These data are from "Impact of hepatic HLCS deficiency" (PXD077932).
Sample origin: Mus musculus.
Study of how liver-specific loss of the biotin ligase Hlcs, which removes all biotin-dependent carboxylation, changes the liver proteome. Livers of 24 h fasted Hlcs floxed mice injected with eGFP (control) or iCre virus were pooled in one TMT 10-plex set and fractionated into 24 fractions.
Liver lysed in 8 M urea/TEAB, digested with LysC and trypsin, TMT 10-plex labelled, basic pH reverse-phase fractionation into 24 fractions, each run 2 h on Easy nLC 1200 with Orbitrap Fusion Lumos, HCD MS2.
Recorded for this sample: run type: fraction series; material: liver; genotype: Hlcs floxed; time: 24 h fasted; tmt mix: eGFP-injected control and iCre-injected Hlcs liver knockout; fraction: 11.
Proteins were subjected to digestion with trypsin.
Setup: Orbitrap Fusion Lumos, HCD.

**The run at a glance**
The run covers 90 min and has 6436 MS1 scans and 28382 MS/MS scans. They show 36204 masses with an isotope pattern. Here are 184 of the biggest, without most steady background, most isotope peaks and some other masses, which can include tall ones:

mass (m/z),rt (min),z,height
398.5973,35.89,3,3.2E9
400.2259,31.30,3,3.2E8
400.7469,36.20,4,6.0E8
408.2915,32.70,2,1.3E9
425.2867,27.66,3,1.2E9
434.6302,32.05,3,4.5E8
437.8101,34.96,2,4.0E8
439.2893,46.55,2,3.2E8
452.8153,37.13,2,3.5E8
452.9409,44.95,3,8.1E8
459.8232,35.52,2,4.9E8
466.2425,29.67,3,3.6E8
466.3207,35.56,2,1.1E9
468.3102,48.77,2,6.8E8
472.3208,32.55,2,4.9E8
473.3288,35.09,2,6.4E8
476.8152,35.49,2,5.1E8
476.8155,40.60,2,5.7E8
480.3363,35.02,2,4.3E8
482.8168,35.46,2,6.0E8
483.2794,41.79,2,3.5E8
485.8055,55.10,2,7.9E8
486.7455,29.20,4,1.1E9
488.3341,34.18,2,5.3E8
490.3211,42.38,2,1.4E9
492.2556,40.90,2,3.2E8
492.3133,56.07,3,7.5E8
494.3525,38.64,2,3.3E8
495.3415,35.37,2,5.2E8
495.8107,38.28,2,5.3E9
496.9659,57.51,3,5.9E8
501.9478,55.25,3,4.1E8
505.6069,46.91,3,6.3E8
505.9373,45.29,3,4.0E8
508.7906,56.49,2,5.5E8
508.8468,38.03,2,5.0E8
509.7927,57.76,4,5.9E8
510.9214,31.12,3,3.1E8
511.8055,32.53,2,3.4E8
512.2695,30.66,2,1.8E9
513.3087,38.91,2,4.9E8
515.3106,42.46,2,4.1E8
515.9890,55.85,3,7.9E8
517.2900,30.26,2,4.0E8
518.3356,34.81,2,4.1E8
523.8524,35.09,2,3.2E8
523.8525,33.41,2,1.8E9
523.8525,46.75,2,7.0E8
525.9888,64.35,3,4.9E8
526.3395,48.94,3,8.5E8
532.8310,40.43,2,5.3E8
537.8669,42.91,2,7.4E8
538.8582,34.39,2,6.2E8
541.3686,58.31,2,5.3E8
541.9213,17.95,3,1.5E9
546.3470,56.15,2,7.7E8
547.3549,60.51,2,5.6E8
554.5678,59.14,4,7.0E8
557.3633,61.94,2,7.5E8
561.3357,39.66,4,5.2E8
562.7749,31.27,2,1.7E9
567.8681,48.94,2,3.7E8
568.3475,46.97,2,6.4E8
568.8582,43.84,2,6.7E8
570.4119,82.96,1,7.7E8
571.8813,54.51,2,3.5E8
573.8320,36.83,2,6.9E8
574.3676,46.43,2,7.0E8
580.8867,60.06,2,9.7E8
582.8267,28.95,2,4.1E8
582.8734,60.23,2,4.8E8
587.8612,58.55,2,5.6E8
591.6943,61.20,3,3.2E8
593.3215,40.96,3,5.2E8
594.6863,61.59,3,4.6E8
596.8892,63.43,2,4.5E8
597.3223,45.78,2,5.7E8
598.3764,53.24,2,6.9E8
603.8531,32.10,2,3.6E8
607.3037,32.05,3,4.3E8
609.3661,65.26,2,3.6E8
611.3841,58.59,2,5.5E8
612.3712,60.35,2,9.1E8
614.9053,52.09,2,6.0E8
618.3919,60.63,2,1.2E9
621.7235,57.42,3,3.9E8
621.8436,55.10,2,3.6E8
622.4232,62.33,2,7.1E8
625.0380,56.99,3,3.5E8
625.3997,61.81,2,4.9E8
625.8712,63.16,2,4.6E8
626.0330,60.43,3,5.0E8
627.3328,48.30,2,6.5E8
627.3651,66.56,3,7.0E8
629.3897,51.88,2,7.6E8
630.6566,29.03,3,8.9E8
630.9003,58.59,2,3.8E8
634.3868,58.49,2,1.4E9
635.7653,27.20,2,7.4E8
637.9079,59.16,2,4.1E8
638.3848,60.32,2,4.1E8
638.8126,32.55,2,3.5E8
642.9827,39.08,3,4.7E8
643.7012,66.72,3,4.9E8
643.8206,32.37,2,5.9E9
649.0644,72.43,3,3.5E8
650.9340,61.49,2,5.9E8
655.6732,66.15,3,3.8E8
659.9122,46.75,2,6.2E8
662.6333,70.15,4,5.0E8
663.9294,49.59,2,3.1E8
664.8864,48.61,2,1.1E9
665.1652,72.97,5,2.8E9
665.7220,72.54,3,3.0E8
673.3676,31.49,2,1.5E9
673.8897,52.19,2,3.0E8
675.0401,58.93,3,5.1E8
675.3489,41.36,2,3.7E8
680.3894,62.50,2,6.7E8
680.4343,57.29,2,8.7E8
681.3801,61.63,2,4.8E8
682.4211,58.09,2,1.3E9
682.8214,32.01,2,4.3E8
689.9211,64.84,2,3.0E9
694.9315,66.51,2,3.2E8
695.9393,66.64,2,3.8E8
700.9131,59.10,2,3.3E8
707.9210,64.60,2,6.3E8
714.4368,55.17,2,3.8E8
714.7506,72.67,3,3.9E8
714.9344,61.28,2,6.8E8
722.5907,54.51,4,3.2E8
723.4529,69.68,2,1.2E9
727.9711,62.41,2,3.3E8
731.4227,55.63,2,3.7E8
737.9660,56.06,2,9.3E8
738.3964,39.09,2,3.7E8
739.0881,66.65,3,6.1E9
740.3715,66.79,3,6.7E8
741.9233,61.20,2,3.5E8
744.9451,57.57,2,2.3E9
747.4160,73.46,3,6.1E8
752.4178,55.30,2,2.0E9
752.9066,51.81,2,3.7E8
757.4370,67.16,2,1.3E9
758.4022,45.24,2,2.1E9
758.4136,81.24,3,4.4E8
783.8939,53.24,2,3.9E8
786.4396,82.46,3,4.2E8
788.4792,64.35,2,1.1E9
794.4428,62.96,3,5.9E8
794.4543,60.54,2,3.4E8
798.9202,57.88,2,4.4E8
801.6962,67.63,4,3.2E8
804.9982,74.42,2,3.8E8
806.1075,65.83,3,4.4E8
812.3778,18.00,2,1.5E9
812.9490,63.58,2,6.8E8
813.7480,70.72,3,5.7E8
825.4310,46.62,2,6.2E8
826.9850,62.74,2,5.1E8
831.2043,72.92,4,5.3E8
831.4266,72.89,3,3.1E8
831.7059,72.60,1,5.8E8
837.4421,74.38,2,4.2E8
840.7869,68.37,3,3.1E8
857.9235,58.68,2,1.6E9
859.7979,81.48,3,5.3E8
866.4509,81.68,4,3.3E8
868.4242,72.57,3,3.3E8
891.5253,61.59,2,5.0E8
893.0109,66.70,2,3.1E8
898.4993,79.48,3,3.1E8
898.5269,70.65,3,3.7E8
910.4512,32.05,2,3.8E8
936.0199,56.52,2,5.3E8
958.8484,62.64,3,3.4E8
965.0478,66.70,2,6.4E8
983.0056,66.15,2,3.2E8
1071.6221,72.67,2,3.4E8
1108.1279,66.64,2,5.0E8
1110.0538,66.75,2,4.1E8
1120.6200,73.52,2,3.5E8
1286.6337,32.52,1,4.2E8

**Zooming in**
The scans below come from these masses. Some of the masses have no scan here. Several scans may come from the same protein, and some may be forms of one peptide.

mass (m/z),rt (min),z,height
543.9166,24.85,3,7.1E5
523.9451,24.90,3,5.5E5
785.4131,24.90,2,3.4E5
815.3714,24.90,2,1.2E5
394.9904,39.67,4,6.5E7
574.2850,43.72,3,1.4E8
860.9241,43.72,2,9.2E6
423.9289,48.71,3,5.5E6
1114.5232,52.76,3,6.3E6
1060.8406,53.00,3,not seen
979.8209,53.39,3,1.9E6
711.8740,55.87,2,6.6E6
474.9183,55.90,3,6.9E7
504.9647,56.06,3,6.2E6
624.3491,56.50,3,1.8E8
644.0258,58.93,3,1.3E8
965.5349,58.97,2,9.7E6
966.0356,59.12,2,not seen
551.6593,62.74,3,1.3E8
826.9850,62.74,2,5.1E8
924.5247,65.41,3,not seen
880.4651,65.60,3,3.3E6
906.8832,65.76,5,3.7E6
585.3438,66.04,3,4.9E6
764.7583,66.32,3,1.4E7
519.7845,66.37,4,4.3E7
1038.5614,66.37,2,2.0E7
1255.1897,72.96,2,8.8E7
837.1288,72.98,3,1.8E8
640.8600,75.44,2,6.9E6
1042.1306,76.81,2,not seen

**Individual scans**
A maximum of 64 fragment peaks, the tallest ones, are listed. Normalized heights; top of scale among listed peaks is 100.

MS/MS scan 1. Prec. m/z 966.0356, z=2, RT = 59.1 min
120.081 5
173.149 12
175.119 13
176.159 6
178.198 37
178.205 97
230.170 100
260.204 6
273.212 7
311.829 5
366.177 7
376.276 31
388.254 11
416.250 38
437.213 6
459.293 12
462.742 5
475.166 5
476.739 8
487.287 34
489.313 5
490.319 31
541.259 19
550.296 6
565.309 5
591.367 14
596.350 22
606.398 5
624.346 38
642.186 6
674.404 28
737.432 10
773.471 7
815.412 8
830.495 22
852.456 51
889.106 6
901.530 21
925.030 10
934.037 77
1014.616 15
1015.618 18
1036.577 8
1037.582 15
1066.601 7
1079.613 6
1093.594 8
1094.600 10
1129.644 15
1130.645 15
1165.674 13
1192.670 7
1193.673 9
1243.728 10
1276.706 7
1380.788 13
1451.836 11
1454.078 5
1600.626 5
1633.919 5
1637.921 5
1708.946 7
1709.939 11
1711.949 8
First choice: (+229.16)-WAHLDIAGVM(+15.99)TNK(+229.16) as its M+1 isotope (almost certain)
Fragment annotation:
230.170: whole tag
852.456: b5
416.250: b1
624.346: b3
487.287: b2
376.276: y1
490.319: y2
674.404: y4-CH4SO
830.495: y6-CH4SO
596.350: a3
901.530: y7-CH4SO
1015.618: y8-CH4SO M+1
1037.582: b7 M+1
1130.645: y9-CH4SO M+1
1014.616: y8-CH4SO
1129.644: y9-CH4SO
591.367: y3
459.293: a2
388.254: a1
737.432: b4
1094.600: b8 M+1
1193.673: b9 M+1
1036.577: b7
1093.594: b8
773.471: y5-CH4SO
366.177: internal HLD
1192.670: b9
437.213: internal AHLD

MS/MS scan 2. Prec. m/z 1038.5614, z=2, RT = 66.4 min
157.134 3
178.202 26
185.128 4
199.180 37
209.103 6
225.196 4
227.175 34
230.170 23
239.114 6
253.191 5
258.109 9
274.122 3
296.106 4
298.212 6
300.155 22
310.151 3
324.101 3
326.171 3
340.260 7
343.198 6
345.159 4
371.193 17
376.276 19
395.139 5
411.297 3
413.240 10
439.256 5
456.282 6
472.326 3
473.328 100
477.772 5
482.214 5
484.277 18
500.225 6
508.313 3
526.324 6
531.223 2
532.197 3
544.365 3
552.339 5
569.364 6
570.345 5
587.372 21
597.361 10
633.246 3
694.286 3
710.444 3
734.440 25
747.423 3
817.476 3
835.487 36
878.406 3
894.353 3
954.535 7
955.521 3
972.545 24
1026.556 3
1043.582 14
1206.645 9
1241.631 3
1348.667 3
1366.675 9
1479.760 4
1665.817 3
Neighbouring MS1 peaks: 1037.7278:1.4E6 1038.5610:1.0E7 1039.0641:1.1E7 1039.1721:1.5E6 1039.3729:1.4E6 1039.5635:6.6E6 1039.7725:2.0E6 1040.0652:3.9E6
First choice: LILADALC(+57.02)YAHTFNPK(+229.16) (almost certain)
Fragment annotation:
473.328: y2
199.180: a2
835.487: y5
227.175: b2
734.440: y4
972.545: y6
230.170: whole tag
300.155: internal LAD
587.372: y3
376.276: y1
371.193: internal LADA
1043.582: y7
597.361: b6
413.240: internal ILAD
1206.645: y8
1366.675: y9
258.109: internal ADA
340.260: b3
954.535: y6-H2O
239.114: internal HT
569.364: y3-H2O
209.103: internal AH
526.324: b5
298.212: internal ILA
500.225: internal HTFN
395.139: internal C(+57.02)YA
570.345: y3-NH3
296.106: internal C(+57.02)Y-CO
345.159: internal ALC(+57.02)
185.128: internal LA
1479.760: y10
532.197: internal C(+57.02)YAH
411.297: b4
1665.817: y12
508.313: b5-H2O
324.101: internal C(+57.02)Y
817.476: y5-H2O
157.134: internal LA-CO
710.444: b7
1241.631: b11
955.521: y6-NH3
310.151: internal AHT
274.122: internal LC(+57.02)
1348.667: y9-H2O
1026.556: y7-NH3

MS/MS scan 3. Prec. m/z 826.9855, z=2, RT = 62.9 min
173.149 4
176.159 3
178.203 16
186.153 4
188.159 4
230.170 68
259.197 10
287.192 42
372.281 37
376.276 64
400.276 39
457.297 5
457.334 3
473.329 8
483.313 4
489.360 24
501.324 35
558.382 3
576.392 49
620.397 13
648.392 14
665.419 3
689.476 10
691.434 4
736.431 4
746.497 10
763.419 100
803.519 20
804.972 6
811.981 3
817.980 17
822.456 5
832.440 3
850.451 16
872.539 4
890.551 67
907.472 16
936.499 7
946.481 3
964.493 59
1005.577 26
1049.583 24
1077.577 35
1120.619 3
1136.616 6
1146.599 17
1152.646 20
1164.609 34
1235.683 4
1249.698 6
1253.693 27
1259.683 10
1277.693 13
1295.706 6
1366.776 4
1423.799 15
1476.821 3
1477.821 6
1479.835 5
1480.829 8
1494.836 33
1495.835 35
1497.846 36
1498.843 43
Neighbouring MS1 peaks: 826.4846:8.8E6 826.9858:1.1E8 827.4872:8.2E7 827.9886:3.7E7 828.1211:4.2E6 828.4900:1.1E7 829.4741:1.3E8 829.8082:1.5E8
First choice: (+229.16)-GITFDSGGISIK(+229.16) (almost certain)
Fragment annotation:
763.419: b5
230.170: whole tag
890.551: y7
376.276: y1
964.493: b8
576.392: y3
287.192: b1
400.276: b2
372.281: a2
1077.577: b9
501.324: b3
1164.609: b10
1253.693: y10
1005.577: y8
1049.583: a9
489.360: y2
803.519: y6
1152.646: y9
1146.599: b10-H2O
817.980: p-H2O^2
907.472: b7
850.451: b6
648.392: b4
620.397: a4
1277.693: b11
1259.683: b11-H2O
746.497: y5
689.476: y4
259.197: a1
473.329: a3
936.499: a8
1249.698: a11
1136.616: a10
822.456: a6
1366.776: y11
483.313: b3-H2O
872.539: y7-H2O
1235.683: y10-H2O
832.440: b6-H2O
946.481: b8-H2O
558.382: y3-H2O

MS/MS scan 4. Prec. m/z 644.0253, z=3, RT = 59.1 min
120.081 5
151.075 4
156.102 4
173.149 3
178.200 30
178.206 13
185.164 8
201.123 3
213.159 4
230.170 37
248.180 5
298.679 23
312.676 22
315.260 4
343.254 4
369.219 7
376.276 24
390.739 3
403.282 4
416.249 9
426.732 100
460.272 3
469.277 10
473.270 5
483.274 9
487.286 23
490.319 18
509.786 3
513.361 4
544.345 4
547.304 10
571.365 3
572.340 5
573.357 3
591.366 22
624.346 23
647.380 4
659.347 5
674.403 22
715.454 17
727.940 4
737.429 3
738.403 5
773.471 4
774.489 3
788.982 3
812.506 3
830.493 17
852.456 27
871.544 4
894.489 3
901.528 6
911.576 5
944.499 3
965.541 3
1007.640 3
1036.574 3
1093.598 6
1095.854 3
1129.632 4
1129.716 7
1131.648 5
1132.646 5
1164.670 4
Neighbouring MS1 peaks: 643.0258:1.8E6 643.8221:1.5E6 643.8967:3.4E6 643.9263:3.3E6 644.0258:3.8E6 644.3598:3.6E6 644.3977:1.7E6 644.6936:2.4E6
First choice: (+229.16)-WAHLDIAGVM(+15.99)TNK(+229.16) (almost certain)
Fragment annotation:
426.732: b5^2
230.170: whole tag
852.456: b5
376.276: y1
487.286: b2
624.346: b3
591.366: y3
312.676: b3^2
674.403: y4-CH4SO
490.319: y2
830.493: y6-CH4SO
469.277: b2-H2O
547.304: b8^2
416.249: b1
483.274: b6^2
369.219: b4^2
901.528: y7-CH4SO
1093.598: b8
738.403: y4
773.471: y5-CH4SO
573.357: y3-H2O
737.429: b4
509.786: b7-H2O^2
894.489: y6
965.541: b6
1036.574: b7

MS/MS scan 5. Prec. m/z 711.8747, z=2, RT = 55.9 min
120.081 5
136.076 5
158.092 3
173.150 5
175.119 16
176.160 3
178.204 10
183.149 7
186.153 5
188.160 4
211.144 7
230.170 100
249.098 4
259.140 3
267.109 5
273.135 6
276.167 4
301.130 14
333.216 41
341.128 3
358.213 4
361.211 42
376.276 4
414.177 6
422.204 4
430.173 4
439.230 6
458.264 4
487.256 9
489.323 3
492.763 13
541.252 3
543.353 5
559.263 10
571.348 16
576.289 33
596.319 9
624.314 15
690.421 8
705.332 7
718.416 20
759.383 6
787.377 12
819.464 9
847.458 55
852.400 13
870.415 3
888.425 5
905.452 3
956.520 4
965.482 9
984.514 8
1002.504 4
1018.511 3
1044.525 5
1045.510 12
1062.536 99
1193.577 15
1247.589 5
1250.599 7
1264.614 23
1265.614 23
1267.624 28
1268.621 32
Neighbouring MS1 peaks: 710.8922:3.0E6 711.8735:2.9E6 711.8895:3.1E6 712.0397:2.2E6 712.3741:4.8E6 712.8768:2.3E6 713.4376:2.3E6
First choice: (+229.16)-MPLFEHYTR (almost certain)
Fragment annotation:
230.170: whole tag
1062.536: y8
847.458: b5
361.211: b1
333.216: a1
576.289: y4
718.416: b4
175.119: y1
571.348: b3
624.314: internal PLFEH
301.130: internal HY
852.400: y6
492.763: b6^2
787.377: internal PLFEHY
1045.510: y8-NH3
559.263: y4-NH3
965.482: y7
819.464: a5
487.256: internal PLFE
984.514: b6
690.421: a4
211.144: internal PL
705.332: y5
183.149: internal PL-CO
273.135: internal HY-CO
439.230: y3
414.177: internal FEH
267.109: internal EH
1044.525: y8-H2O
136.076: Y immonium
120.081: F immonium
543.353: a3
358.213: internal PLF
276.167: y2
956.520: a6
458.264: b2
430.173: internal EHY
249.098: internal EH-H2O
422.204: y3-NH3
259.140: y2-NH3
158.092: y1-NH3

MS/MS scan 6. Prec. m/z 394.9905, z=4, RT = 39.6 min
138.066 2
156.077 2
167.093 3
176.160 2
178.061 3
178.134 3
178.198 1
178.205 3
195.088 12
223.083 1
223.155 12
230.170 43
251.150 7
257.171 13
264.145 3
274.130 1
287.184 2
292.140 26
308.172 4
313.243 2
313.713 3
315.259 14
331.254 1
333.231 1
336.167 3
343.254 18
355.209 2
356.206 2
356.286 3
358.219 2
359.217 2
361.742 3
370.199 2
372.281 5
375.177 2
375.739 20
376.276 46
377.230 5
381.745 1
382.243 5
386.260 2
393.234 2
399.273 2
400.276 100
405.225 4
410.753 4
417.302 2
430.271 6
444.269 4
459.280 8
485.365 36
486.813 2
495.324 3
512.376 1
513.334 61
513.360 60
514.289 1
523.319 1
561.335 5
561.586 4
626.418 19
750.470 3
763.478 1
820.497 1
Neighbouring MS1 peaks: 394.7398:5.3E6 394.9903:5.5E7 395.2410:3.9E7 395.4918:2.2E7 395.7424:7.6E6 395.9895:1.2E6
First choice: (+229.16)-IGIM(+15.99)PGHIHK(+229.16) (almost certain)
Fragment annotation:
400.276: b2
513.334: y2
513.360: b3
376.276: y1
230.170: whole tag
485.365: a3
292.140: internal PGH
626.418: y3
343.254: b1
315.259: a1
257.171: y2^2
223.155: internal HI-CO
195.088: internal GH
459.280: y6^2
251.150: internal HI
382.243: y4^2
372.281: a2
405.225: internal PGHI
308.172: internal GHI
410.753: y5^2
167.093: internal GH-CO
750.470: b6-CH4SO
495.324: y2-H2O
313.713: y3^2
820.497: y5
763.478: y4

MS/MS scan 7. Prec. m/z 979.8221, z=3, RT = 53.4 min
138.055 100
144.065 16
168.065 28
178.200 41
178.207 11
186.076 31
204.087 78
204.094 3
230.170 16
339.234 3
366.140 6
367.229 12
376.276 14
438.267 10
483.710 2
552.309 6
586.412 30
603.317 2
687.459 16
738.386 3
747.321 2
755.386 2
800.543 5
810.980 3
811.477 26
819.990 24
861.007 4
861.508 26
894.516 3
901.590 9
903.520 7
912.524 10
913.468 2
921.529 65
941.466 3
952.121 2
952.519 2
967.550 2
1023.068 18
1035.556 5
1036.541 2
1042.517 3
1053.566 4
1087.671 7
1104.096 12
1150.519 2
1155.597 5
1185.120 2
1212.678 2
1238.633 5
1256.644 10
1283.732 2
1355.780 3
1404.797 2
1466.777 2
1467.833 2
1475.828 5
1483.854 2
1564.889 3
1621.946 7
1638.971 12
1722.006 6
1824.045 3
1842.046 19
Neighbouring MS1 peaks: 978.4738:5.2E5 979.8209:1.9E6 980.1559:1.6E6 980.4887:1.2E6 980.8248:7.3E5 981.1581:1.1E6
First choice: (+229.16)-HAN(+1298.48)WTLTPLK(+229.16) (highly likely)
Fragment annotation:
138.055: oxonium HexNAc fragment
204.087: oxonium HexNAc
921.529: Y1^2
186.076: oxonium HexNAc-H2O
586.412: y3
168.065: oxonium HexNAc-2H2O
819.990: Y0^2
1842.046: Y1
1023.068: Y2^2
144.065: oxonium HexNAc fragment
230.170: whole tag
687.459: y4
376.276: y1
1104.096: Y3^2
367.229: b1
1638.971: Y0
438.267: b2
901.590: y6
1087.671: y7
366.140: oxonium HexHexNAc
552.309: b3
800.543: y5
1035.556: b7-H2O
1053.566: b7
738.386: b4
339.234: a1
952.519: b6
1185.120: Y4^2
1036.541: b7-NH3

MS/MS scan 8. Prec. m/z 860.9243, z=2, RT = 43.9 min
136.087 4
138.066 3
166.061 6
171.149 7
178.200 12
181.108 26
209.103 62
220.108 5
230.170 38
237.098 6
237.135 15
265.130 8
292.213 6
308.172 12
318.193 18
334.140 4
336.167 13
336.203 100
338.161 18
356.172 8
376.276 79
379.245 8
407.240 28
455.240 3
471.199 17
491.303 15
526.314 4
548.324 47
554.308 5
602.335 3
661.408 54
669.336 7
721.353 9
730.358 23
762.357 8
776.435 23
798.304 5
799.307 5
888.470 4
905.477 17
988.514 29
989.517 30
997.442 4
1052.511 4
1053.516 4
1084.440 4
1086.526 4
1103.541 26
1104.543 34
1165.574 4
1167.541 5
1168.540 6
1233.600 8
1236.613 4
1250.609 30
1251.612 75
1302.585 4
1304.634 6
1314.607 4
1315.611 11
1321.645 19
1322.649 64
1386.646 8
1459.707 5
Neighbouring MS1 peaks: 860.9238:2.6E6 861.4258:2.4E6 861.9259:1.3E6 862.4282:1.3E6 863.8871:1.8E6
First choice: VVHAFDM(+15.99)EDLGDK(+229.16) (almost certain)
Fragment annotation:
336.203: b3
376.276: y1
661.408: y4
548.324: y3
230.170: whole tag
1104.543: y8-CH4SO M+1
1250.609: y9-CH4SO
989.517: y7-CH4SO M+1
988.514: y7-CH4SO
407.240: b4
1103.541: y8-CH4SO
776.435: y5
1321.645: y10-CH4SO
318.193: b3-H2O
471.199: internal HAFD
905.477: y6
491.303: y2
308.172: internal VHA
356.172: internal HAF
379.245: a4
171.149: a2
669.336: b6
1168.540: y8 M+1
554.308: b5
1167.541: y8
526.314: a5
1314.607: y9
1053.516: y7 M+1
334.140: internal AFD
1052.511: y7
455.240: internal VHAF

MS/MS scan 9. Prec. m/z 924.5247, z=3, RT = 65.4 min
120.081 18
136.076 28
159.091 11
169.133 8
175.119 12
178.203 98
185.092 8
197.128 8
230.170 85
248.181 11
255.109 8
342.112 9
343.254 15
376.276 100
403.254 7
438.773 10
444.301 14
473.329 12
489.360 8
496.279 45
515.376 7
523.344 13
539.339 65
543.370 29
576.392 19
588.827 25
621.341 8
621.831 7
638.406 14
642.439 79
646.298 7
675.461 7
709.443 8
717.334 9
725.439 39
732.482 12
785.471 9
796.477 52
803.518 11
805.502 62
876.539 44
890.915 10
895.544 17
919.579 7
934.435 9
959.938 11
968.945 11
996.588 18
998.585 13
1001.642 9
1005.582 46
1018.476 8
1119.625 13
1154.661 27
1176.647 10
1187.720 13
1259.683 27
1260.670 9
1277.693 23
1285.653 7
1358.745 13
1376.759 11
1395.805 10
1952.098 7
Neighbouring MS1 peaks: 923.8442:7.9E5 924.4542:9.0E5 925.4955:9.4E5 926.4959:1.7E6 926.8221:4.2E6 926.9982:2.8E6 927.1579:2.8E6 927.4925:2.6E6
First choice: (+229.16)-ITVVYAENGTVLQGTTVASVYK(+229.16) (almost certain)
Fragment annotation:
376.276: y1
230.170: whole tag
642.439: b4
539.339: y2
805.502: b5
796.477: y5
1005.582: b7
876.539: b6
725.439: y4
543.370: b3
136.076: Y immonium
1259.683: b10-H2O
1154.661: y9
1277.693: b10
996.588: y7
895.544: y6
343.254: b1
444.301: b2
638.406: y3
1119.625: b8
1358.745: b11-H2O
1376.759: b11
1176.647: b9
1395.805: y11
1260.670: b10-NH3
515.376: a3

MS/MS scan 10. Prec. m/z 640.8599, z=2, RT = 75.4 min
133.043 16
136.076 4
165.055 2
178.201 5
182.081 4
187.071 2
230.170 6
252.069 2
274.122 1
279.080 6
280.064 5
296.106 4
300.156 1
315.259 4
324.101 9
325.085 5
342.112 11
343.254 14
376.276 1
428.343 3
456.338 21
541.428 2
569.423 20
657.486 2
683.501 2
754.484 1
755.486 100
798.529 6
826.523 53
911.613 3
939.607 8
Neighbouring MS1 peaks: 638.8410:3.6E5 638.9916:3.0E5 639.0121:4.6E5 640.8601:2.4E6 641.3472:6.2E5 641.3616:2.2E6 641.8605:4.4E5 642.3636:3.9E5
First choice: (+229.16)-LILADALC(+57.02)Y (almost certain)
Fragment annotation:
755.486: b5
826.523: b6
456.338: b2
569.423: b3
133.043: C(cam) immonium
343.254: b1
342.112: y2
324.101: y2-H2O
939.607: b7
230.170: whole tag
798.529: a6
136.076: Y immonium
182.081: y1
315.259: a1
911.613: a7
428.343: a2
541.428: a3
187.071: internal AD
300.156: internal LAD
274.122: internal LC(+57.02)

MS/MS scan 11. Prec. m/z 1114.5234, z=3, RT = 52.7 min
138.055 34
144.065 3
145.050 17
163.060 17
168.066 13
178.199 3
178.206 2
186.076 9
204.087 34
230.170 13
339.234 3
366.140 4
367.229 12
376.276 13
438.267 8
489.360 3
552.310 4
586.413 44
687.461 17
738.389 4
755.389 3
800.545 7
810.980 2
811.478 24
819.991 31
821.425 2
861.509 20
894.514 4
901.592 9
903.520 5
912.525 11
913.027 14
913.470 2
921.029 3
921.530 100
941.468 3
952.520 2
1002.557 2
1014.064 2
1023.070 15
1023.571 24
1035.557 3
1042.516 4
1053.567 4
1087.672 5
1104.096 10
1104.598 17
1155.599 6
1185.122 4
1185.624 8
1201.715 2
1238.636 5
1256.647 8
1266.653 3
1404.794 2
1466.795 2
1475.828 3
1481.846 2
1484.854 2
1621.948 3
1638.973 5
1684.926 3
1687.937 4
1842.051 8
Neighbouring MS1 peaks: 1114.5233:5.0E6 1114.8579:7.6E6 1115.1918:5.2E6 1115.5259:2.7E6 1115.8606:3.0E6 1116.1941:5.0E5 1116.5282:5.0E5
First choice: (+229.16)-HAN(+1702.58)WTLTPLK(+229.16) (highly likely)
Fragment annotation:
921.530: Y1^2
586.413: y3
138.055: oxonium HexNAc fragment
204.087: oxonium HexNAc
819.991: Y0^2
1023.571: Y2^2 M+1
1104.598: Y3^2 M+1
687.461: y4
1023.070: Y2^2
230.170: whole tag
376.276: y1
168.066: oxonium HexNAc-2H2O
367.229: b1
1104.096: Y3^2
901.592: y6
186.076: oxonium HexNAc-H2O
1185.624: Y4^2 M+1
1842.051: Y1
438.267: b2
800.545: y5
1087.672: y7
1638.973: Y0
366.140: oxonium HexHexNAc
552.310: b3
1185.122: Y4^2
738.389: b4
1053.567: b7
339.234: a1
1035.557: b7-H2O
489.360: y2
144.065: oxonium HexNAc fragment
821.425: b5-H2O
952.520: b6
1201.715: y8

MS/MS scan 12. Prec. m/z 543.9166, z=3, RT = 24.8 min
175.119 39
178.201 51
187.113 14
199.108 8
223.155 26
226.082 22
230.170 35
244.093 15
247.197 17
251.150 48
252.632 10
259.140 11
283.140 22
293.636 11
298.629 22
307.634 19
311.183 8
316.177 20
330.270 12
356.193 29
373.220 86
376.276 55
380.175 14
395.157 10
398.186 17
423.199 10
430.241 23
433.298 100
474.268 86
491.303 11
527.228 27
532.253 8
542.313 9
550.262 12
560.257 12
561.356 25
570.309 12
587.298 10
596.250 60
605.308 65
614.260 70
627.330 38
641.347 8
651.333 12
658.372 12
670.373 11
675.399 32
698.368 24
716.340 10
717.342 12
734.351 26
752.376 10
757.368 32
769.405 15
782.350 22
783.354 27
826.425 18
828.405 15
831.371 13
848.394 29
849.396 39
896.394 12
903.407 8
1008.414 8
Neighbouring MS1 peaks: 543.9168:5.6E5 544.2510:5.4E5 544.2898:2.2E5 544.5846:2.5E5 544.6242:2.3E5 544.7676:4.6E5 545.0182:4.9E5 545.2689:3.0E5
First choice: HLM(+15.99)ESPANEMTPTR (almost certain)
Fragment annotation:
373.220: y3
474.268: y4
614.260: b5
605.308: y5
596.250: b5-H2O
251.150: b2
175.119: y1
356.193: y3-NH3
848.394: y7
527.228: b4
223.155: a2
734.351: y6
226.082: internal NE-H2O
782.350: b7
298.629: b5-H2O^2
283.140: internal PAN
307.634: b5^2
398.186: b3
244.093: internal NE
187.113: y3^2
380.175: b3-H2O
831.371: y7-NH3
896.394: b8
550.262: b5-CH4SO
259.140: y2-NH3
587.298: y5-H2O
716.340: y6-H2O
199.108: internal TP
1008.414: b9-NH3

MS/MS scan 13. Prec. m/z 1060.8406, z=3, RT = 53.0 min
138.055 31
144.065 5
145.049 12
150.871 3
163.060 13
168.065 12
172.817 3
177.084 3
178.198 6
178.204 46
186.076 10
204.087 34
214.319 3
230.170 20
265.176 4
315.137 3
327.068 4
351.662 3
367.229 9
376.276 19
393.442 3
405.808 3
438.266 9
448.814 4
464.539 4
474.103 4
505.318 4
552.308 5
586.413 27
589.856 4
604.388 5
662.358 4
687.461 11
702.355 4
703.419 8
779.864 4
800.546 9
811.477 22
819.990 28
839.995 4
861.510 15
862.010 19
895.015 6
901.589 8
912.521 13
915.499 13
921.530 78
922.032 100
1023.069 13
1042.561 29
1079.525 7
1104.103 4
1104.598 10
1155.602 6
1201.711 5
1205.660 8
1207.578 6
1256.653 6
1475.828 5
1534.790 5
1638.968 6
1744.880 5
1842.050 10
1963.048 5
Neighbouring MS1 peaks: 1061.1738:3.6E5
First choice: (+229.16)-HAN(+1540.53)WTLTPLK(+229.16) as its M+1 isotope (highly likely)
Fragment annotation:
922.032: Y1^2 M+1
921.530: Y1^2
204.087: oxonium HexNAc
138.055: oxonium HexNAc fragment
819.990: Y0^2
586.413: y3
230.170: whole tag
376.276: y1
1023.069: Y2^2
168.065: oxonium HexNAc-2H2O
687.461: y4
1842.050: Y1
1104.598: Y3^2 M+1
186.076: oxonium HexNAc-H2O
367.229: b1
438.266: b2
800.546: y5
901.589: y6
1638.968: Y0
1201.711: y8
552.308: b3
144.065: oxonium HexNAc fragment
1104.103: Y3^2

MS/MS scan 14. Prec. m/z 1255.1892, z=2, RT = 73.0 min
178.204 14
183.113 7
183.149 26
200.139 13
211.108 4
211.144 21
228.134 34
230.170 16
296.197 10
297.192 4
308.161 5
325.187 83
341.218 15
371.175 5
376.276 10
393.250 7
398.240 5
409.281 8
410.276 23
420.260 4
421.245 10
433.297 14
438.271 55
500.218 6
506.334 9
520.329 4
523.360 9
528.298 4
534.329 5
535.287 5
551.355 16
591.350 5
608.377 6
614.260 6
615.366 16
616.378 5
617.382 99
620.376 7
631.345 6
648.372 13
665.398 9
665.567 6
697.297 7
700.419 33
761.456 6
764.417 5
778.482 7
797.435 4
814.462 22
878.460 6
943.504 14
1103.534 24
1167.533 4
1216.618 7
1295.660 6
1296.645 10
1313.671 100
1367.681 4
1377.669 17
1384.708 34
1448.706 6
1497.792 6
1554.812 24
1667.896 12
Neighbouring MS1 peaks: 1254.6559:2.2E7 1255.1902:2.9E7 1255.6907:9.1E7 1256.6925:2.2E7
First choice: LNLPINIIGLAPLC(+57.02)ENM(+15.99)PSGK(+229.16) (almost certain)
Fragment annotation:
1313.671: y10-CH4SO
617.382: y4
325.187: internal NLP
438.271: b4
228.134: b2
1384.708: y11-CH4SO
700.419: y5-CH4SO
1554.812: y13-CH4SO
1103.534: y8-CH4SO
410.276: a4
814.462: y6-CH4SO
1377.669: y10
551.355: b5
230.170: whole tag
341.218: b3
433.297: y2
943.504: y7-CH4SO
648.372: b6-NH3
200.139: a2
1667.896: y14-CH4SO
421.245: b4-NH3
376.276: y1
665.398: b6
523.360: a5
778.482: b7
1216.618: y9-CH4SO
614.260: internal PLC(+57.02)EN
1497.792: y12-CH4SO
608.377: internal PINIIG
500.218: internal PLC(+57.02)E
761.456: b7-NH3
1448.706: y11
878.460: y6
534.329: b5-NH3
398.240: internal NIIG
371.175: internal PLC(+57.02)
764.417: y5
520.329: y3
420.260: b4-H2O
211.108: b2-NH3
1167.533: y8

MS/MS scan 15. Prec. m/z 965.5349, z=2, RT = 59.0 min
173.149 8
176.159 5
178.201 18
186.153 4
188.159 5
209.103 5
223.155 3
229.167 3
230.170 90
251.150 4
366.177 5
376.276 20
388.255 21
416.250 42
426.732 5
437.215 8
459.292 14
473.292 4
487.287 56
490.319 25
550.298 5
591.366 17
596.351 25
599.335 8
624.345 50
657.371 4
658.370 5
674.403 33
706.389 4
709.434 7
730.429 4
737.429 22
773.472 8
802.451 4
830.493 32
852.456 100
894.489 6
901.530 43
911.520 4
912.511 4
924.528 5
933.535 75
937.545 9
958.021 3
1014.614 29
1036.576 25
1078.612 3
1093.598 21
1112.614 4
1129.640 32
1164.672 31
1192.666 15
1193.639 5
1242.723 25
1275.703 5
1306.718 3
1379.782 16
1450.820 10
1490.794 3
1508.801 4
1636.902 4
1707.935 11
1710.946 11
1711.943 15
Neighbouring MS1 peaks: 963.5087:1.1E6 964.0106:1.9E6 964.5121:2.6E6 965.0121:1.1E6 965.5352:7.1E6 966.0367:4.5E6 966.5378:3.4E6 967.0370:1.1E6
Same neutral mass as scan 4, at another charge and at about the same time. Recurring here: scan 4's b4, b5, b7, b8, y1, y2, y3 and y6.
First choice: (+229.16)-WAHLDIAGVM(+15.99)TNK(+229.16) (almost certain)
Fragment annotation:
852.456: b5
230.170: whole tag
933.535: p-CH4SO^2
487.287: b2
624.345: b3
901.530: y7-CH4SO
416.250: b1
674.403: y4-CH4SO
1129.640: y9-CH4SO
830.493: y6-CH4SO
1164.672: a9
1014.614: y8-CH4SO
596.351: a3
490.319: y2
1036.576: b7
1242.723: y10-CH4SO
737.429: b4
388.255: a1
1093.598: b8
376.276: y1
591.366: y3
1379.782: y11-CH4SO
1192.666: b9
459.292: a2
1450.820: y12-CH4SO
437.215: internal AHLD
773.472: y5-CH4SO
709.434: a4
894.489: y6
209.103: internal AH
1193.639: y9
366.177: internal HLD
1275.703: b10-CH4SO
473.292: y2-NH3
251.150: internal HL
1306.718: y10
1078.612: y8
223.155: internal HL-CO
1490.794: b12-CH4SO

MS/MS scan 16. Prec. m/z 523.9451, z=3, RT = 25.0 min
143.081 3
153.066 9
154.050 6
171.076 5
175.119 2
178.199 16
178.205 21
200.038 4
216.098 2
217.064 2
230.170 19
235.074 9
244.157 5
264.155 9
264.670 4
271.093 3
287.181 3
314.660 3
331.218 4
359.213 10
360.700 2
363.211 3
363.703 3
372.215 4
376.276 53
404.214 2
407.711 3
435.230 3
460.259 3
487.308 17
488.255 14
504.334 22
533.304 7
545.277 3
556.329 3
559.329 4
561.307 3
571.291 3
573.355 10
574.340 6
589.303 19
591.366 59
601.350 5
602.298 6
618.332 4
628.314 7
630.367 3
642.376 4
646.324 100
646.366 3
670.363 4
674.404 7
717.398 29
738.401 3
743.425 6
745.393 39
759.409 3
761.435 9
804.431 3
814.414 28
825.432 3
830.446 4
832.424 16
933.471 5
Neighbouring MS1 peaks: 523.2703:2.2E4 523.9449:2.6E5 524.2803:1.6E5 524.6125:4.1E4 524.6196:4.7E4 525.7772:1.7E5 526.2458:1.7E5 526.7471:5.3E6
First choice: (+229.16)-EETGVSM(+15.99)SQK(+229.16) (almost certain)
Fragment annotation:
646.324: b4
591.366: y3
376.276: y1
745.393: b5
717.398: a5
814.414: b6-H2O
504.334: y2
589.303: b3
230.170: whole tag
487.308: y2-NH3
832.424: b6
488.255: b2
359.213: b1
573.355: y3-H2O
761.435: y5-CH4SO
235.074: internal SM(+15.99)
674.404: y4-CH4SO
628.314: b4-H2O
574.340: y3-NH3
244.157: y2-NH3^2
618.332: a4
331.218: a1
571.291: b3-H2O
825.432: y5
738.401: y4
561.307: a3
460.259: a2
287.181: y3-H2O^2
804.431: a6
360.700: y4-H2O^2
217.064: internal SM(+15.99)-H2O
404.214: y5-H2O^2
216.098: internal SQ

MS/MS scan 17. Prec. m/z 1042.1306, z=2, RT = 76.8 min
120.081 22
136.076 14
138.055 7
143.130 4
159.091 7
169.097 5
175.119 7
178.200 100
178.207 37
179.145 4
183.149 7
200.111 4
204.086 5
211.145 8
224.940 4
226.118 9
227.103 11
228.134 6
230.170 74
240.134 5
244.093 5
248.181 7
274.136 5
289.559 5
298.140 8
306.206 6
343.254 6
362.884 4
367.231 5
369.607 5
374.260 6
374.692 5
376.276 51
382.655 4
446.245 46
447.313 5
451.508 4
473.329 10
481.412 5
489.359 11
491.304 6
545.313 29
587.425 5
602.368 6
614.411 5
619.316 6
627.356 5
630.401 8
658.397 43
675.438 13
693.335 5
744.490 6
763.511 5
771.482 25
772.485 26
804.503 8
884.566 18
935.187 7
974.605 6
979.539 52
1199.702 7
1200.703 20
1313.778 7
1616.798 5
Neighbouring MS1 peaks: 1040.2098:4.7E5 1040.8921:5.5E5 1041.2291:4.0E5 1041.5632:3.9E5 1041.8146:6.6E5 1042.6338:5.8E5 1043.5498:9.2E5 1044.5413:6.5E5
First choice: (+229.16)-TDVLILPEAVQWIK(+229.16) (highly likely)
Fragment annotation:
230.170: whole tag
376.276: y1
446.245: b2
658.397: b4
545.313: b3
771.482: b5
884.566: b6
675.438: y3
489.359: y2
298.140: internal PEA
630.401: a4
1199.702: y8
159.091: W immonium

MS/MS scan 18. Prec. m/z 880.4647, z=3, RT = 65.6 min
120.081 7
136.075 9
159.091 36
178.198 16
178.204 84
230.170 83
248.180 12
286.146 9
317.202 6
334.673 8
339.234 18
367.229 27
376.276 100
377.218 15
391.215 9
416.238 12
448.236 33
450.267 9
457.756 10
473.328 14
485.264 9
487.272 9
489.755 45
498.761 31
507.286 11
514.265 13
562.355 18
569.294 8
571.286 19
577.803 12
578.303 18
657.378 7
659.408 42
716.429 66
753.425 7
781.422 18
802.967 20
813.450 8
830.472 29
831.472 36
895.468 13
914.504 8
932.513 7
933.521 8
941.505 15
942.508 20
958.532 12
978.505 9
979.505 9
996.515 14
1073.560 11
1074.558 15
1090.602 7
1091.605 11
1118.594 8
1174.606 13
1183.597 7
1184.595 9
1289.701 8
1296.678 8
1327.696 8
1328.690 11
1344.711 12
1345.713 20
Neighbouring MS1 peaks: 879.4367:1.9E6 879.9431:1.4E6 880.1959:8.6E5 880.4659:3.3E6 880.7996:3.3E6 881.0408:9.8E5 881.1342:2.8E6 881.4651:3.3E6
First choice: (+229.16)-HM(+15.99)GPLNTWIGLTDQNGPWK(+229.16) (almost certain)
Fragment annotation:
376.276: y1
230.170: whole tag
716.429: y4
489.755: b7-H2O^2
659.408: y3
159.091: W immonium
831.472: b6-CH4SO
448.236: b6^2
498.761: b7^2
830.472: y5
367.229: b1
1345.713: y10 M+1
571.286: b3
339.234: a1
562.355: y2
781.422: b5
941.505: y6-NH3
996.515: b7
1174.606: y8
895.468: b6
514.265: b2
958.532: y6
1344.711: y10
1073.560: y7
1328.690: y10-NH3 M+1
507.286: b3-CH4SO
979.505: b7-H2O M+1
391.215: b5^2
978.505: b7-H2O
286.146: b3^2
450.267: b2-CH4SO
813.450: y5-NH3
1118.594: b8-CH4SO
1327.696: y10-NH3
334.673: b4^2
753.425: a5
932.513: b7-CH4SO

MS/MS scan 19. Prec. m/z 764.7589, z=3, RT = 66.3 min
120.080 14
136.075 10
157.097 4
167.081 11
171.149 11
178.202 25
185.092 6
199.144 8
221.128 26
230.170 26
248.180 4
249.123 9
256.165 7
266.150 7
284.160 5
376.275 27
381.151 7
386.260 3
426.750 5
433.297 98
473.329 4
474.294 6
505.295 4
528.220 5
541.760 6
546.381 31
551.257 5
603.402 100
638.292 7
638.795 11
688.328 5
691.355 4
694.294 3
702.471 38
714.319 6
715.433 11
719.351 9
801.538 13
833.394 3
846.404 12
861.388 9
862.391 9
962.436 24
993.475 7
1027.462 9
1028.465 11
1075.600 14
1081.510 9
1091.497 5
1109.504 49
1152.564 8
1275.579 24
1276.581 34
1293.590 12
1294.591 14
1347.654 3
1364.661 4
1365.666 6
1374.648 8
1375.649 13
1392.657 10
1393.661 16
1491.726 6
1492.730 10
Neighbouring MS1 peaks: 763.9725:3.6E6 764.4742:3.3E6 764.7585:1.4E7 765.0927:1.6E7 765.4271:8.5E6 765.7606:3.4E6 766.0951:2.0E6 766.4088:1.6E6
First choice: TFYGLHQDFPSVVVVGLGK(+229.16) (almost certain)
Fragment annotation:
603.402: y4
433.297: y2
1109.504: b9
702.471: y5
1276.581: b11-H2O M+1
546.381: y3
376.275: y1
230.170: whole tag
221.128: a2
1275.579: b11-H2O
962.436: b8
1393.661: b12 M+1
1294.591: b11 M+1
120.080: F immonium
801.538: y6
1293.590: b11
171.149: internal VV-CO
167.081: internal PS-H2O
1392.657: b12
1492.730: b13 M+1
136.075: Y immonium
1081.510: a9
249.123: b2
719.351: b6
199.144: internal VV
1374.648: b12-H2O
638.292: b11-H2O^2
266.150: internal PSV-H2O
381.151: internal HQD
256.165: internal VVG
1491.726: b13
185.092: internal PS
284.160: internal PSV
528.220: internal HQDF
1091.497: b9-H2O
691.355: a6
157.097: internal VG
1364.661: a12

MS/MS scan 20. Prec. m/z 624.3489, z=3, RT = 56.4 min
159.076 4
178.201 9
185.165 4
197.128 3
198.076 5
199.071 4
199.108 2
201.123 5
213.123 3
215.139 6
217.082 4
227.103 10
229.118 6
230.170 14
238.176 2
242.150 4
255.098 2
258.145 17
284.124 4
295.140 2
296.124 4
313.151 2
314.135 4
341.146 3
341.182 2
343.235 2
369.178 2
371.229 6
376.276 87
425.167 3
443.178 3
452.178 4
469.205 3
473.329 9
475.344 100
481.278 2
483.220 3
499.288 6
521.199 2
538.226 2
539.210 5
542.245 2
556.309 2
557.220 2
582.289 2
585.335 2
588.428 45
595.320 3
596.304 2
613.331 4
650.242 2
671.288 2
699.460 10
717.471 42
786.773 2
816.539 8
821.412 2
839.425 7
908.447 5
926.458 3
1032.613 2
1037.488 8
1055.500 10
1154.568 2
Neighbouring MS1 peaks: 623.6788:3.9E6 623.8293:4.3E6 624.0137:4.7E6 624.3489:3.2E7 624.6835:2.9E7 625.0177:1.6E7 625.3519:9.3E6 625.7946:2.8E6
First choice: no peptide assigned

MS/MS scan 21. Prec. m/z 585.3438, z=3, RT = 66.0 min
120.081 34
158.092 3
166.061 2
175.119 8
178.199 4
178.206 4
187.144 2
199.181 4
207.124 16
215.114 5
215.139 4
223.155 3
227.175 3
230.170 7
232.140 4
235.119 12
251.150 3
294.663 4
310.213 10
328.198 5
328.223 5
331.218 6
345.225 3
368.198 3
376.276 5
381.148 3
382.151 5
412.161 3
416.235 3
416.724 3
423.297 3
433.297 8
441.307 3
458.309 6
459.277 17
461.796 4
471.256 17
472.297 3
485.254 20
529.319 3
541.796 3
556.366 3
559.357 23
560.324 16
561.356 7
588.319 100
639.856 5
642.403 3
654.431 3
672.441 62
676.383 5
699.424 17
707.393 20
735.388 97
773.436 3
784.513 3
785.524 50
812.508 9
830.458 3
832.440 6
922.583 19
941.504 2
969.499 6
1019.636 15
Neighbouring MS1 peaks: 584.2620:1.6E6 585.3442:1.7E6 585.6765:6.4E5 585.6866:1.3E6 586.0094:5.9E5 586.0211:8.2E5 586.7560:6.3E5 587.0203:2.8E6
First choice: (+229.16)-TQEFPHILTLIGR (almost certain)
Fragment annotation:
588.319: b3
735.388: b4
672.441: y6
785.524: y7
120.081: F immonium
559.357: y5
707.393: a4
485.254: b6^2
922.583: y8
459.277: b2
207.124: internal PH-CO
560.324: a3
1019.636: y9
235.119: internal PH
310.213: internal ILT-H2O
175.119: y1
230.170: whole tag
458.309: y4
832.440: b5
331.218: b1
969.499: b6
328.223: internal ILT
328.198: y3-NH3
639.856: b9-H2O^2
215.114: y2-NH3
215.139: internal LT
461.796: y8^2
232.140: y2
199.181: internal IL-CO
223.155: internal HI-CO
158.092: y1-NH3
654.431: y6-H2O
345.225: y3
441.307: internal ILTL
251.150: internal HI
541.796: b7^2
227.175: internal IL
187.144: internal LT-CO
941.504: a6

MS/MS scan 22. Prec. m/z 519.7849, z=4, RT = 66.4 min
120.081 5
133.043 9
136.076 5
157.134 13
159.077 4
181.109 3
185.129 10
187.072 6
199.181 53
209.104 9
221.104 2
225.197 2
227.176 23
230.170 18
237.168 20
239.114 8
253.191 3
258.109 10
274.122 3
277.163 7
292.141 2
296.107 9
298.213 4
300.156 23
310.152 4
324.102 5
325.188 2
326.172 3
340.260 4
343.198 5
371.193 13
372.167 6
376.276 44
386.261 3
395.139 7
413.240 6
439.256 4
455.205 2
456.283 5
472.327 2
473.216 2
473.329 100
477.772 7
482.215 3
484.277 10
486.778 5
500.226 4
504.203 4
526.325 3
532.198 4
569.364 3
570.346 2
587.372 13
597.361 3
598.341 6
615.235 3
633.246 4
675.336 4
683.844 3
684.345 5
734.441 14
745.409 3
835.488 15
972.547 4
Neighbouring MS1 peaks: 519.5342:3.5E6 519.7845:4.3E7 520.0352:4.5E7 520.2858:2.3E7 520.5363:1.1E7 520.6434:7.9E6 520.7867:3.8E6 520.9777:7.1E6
The same neutral mass as scan 2, in a different charge state and at about the same time. The peaks in common include scan 2's b5, b6, y1, y2, y3, y4, y5 and y6.
First choice: LILADALC(+57.02)YAHTFNPK(+229.16) (almost certain)
Fragment annotation:
473.329: y2
199.181: a2
376.276: y1
300.156: internal LAD
227.176: b2
237.168: y2^2
230.170: whole tag
835.488: y5
734.441: y4
371.193: internal LADA
157.134: internal LA-CO
587.372: y3
185.129: internal LA
258.109: internal ADA
133.043: C(cam) immonium
209.104: internal AH
296.107: internal C(+57.02)Y-CO
239.114: internal HT
477.772: y6-H2O^2
395.139: internal C(+57.02)YA
187.072: internal AD
372.167: internal YAH
413.240: internal ILAD
136.076: Y immonium
486.778: y6^2
120.081: F immonium
684.345: y9^2 M+1
324.102: internal C(+57.02)Y
675.336: y9-NH3^2
532.198: internal C(+57.02)YAH
298.213: internal ILA
500.226: internal HTFN
340.260: b3
310.152: internal AHT
972.547: y6
159.077: internal AD-CO
526.325: b5
597.361: b6
569.364: y3-H2O
181.109: internal AH-CO
683.844: y9^2
274.122: internal LC(+57.02)
473.216: internal YAHT
292.141: internal AHT-H2O
221.104: internal HT-H2O
570.346: y3-NH3

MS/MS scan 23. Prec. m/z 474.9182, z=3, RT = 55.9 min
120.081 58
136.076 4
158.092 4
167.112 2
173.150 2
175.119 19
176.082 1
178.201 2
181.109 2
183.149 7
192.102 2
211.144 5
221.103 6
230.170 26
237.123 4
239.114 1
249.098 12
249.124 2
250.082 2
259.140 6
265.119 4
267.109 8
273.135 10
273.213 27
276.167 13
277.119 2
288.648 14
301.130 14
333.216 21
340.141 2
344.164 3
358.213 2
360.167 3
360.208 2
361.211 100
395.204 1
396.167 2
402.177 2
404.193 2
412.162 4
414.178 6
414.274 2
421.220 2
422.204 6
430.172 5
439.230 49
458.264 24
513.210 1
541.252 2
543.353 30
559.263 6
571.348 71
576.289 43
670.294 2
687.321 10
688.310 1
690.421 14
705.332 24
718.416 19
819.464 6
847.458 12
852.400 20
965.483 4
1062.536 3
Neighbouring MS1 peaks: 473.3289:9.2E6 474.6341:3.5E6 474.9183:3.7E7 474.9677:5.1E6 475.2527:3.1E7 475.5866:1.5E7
The same neutral mass as scan 5, at another charge and at about the same time. The peaks in common include scan 5's y1, y2, y3, y4, y5, y6, y7 and y8.
First choice: (+229.16)-MPLFEHYTR (almost certain)
Fragment annotation:
361.211: b1
571.348: b3
120.081: F immonium
439.230: y3
576.289: y4
543.353: a3
230.170: whole tag
705.332: y5
458.264: b2
333.216: a1
852.400: y6
175.119: y1
718.416: b4
690.421: a4
288.648: y4^2
301.130: internal HY
276.167: y2
847.458: b5
249.098: internal EH-H2O
273.135: internal HY-CO
687.321: y5-H2O
267.109: internal EH
183.149: internal PL-CO
259.140: y2-NH3
422.204: y3-NH3
819.464: a5
559.263: y4-NH3
414.178: internal FEH
211.144: internal PL
430.172: internal EHY
965.483: y7
237.123: internal YT-CO
265.119: internal YT
158.092: y1-NH3
136.076: Y immonium
412.162: internal EHY-H2O
1062.536: y8
344.164: y5-H2O^2
421.220: y3-H2O
358.213: internal PLF
277.119: internal FE
396.167: internal FEH-H2O
249.124: internal FE-CO
402.177: internal HYT
239.114: internal EH-CO
688.310: y5-NH3

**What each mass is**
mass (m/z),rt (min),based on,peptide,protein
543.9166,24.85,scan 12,HLM(+15.99)ESPANEMTPTR,Lap3
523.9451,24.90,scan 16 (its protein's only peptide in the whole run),(+229.16)-EETGVSM(+15.99)SQK(+229.16),Timm21 (rests on one peptide)
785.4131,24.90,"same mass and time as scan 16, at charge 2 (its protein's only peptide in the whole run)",(+229.16)-EETGVSM(+15.99)SQK(+229.16),Timm21 (rests on one peptide)
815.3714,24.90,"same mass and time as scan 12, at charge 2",HLM(+15.99)ESPANEMTPTR,Lap3
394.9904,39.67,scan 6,(+229.16)-IGIM(+15.99)PGHIHK(+229.16),Suclg1
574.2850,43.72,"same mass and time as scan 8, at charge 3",VVHAFDM(+15.99)EDLGDK(+229.16),Cisd1
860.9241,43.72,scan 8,VVHAFDM(+15.99)EDLGDK(+229.16),Cisd1
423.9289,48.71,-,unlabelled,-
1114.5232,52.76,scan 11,(+229.16)-HAN(+1702.58)WTLTPLK(+229.16),Pon1
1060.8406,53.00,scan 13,(+229.16)-HAN(+1540.53)WTLTPLK(+229.16) as its M+1 isotope,Pon1
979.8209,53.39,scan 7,(+229.16)-HAN(+1298.48)WTLTPLK(+229.16),Pon1
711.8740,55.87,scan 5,(+229.16)-MPLFEHYTR,Lap3
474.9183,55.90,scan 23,(+229.16)-MPLFEHYTR,Lap3
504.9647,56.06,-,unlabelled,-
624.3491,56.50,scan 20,unlabelled,-
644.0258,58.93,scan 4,(+229.16)-WAHLDIAGVM(+15.99)TNK(+229.16),Lap3
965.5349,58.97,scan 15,(+229.16)-WAHLDIAGVM(+15.99)TNK(+229.16),Lap3
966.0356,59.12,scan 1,(+229.16)-WAHLDIAGVM(+15.99)TNK(+229.16) as its M+1 isotope,Lap3
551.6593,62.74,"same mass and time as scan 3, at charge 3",(+229.16)-GITFDSGGISIK(+229.16),Lap3
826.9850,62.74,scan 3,(+229.16)-GITFDSGGISIK(+229.16),Lap3
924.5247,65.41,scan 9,(+229.16)-ITVVYAENGTVLQGTTVASVYK(+229.16),Pon1
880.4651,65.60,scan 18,(+229.16)-HM(+15.99)GPLNTWIGLTDQNGPWK(+229.16),Asgr1
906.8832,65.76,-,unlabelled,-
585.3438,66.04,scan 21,(+229.16)-TQEFPHILTLIGR,Erap1
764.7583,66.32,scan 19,TFYGLHQDFPSVVVVGLGK(+229.16),Lap3
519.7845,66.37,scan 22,LILADALC(+57.02)YAHTFNPK(+229.16),Lap3
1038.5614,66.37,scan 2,LILADALC(+57.02)YAHTFNPK(+229.16),Lap3
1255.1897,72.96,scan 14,LNLPINIIGLAPLC(+57.02)ENM(+15.99)PSGK(+229.16),Lap3
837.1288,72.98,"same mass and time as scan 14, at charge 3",LNLPINIIGLAPLC(+57.02)ENM(+15.99)PSGK(+229.16),Lap3
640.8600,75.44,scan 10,(+229.16)-LILADALC(+57.02)Y,Lap3
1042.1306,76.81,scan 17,(+229.16)-TDVLILPEAVQWIK(+229.16),Erap1

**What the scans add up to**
- Scans 1, 2, 3, 4, 5, 10, 12, 14, 15, 19, 22 and 23: 8 peptides of Cytosol aminopeptidase (Lap3, Q9CPY7). These scans cover residues 85-103, 201-214, 283-294, 322-342, 369-384, 432-440 and 477-489 of its 519 residues.
- Scans 7, 9, 11 and 13: 2 peptides of Serum paraoxonase/arylesterase 1 (Pon1, P52430). These scans cover residues 251-260 and 317-338 of its 355 residues.
- Scans 17 and 21: 2 peptides of Endoplasmic reticulum aminopeptidase 1 (Erap1, Q9EQH2). These scans cover residues 575-588 and 818-830 of its 930 residues.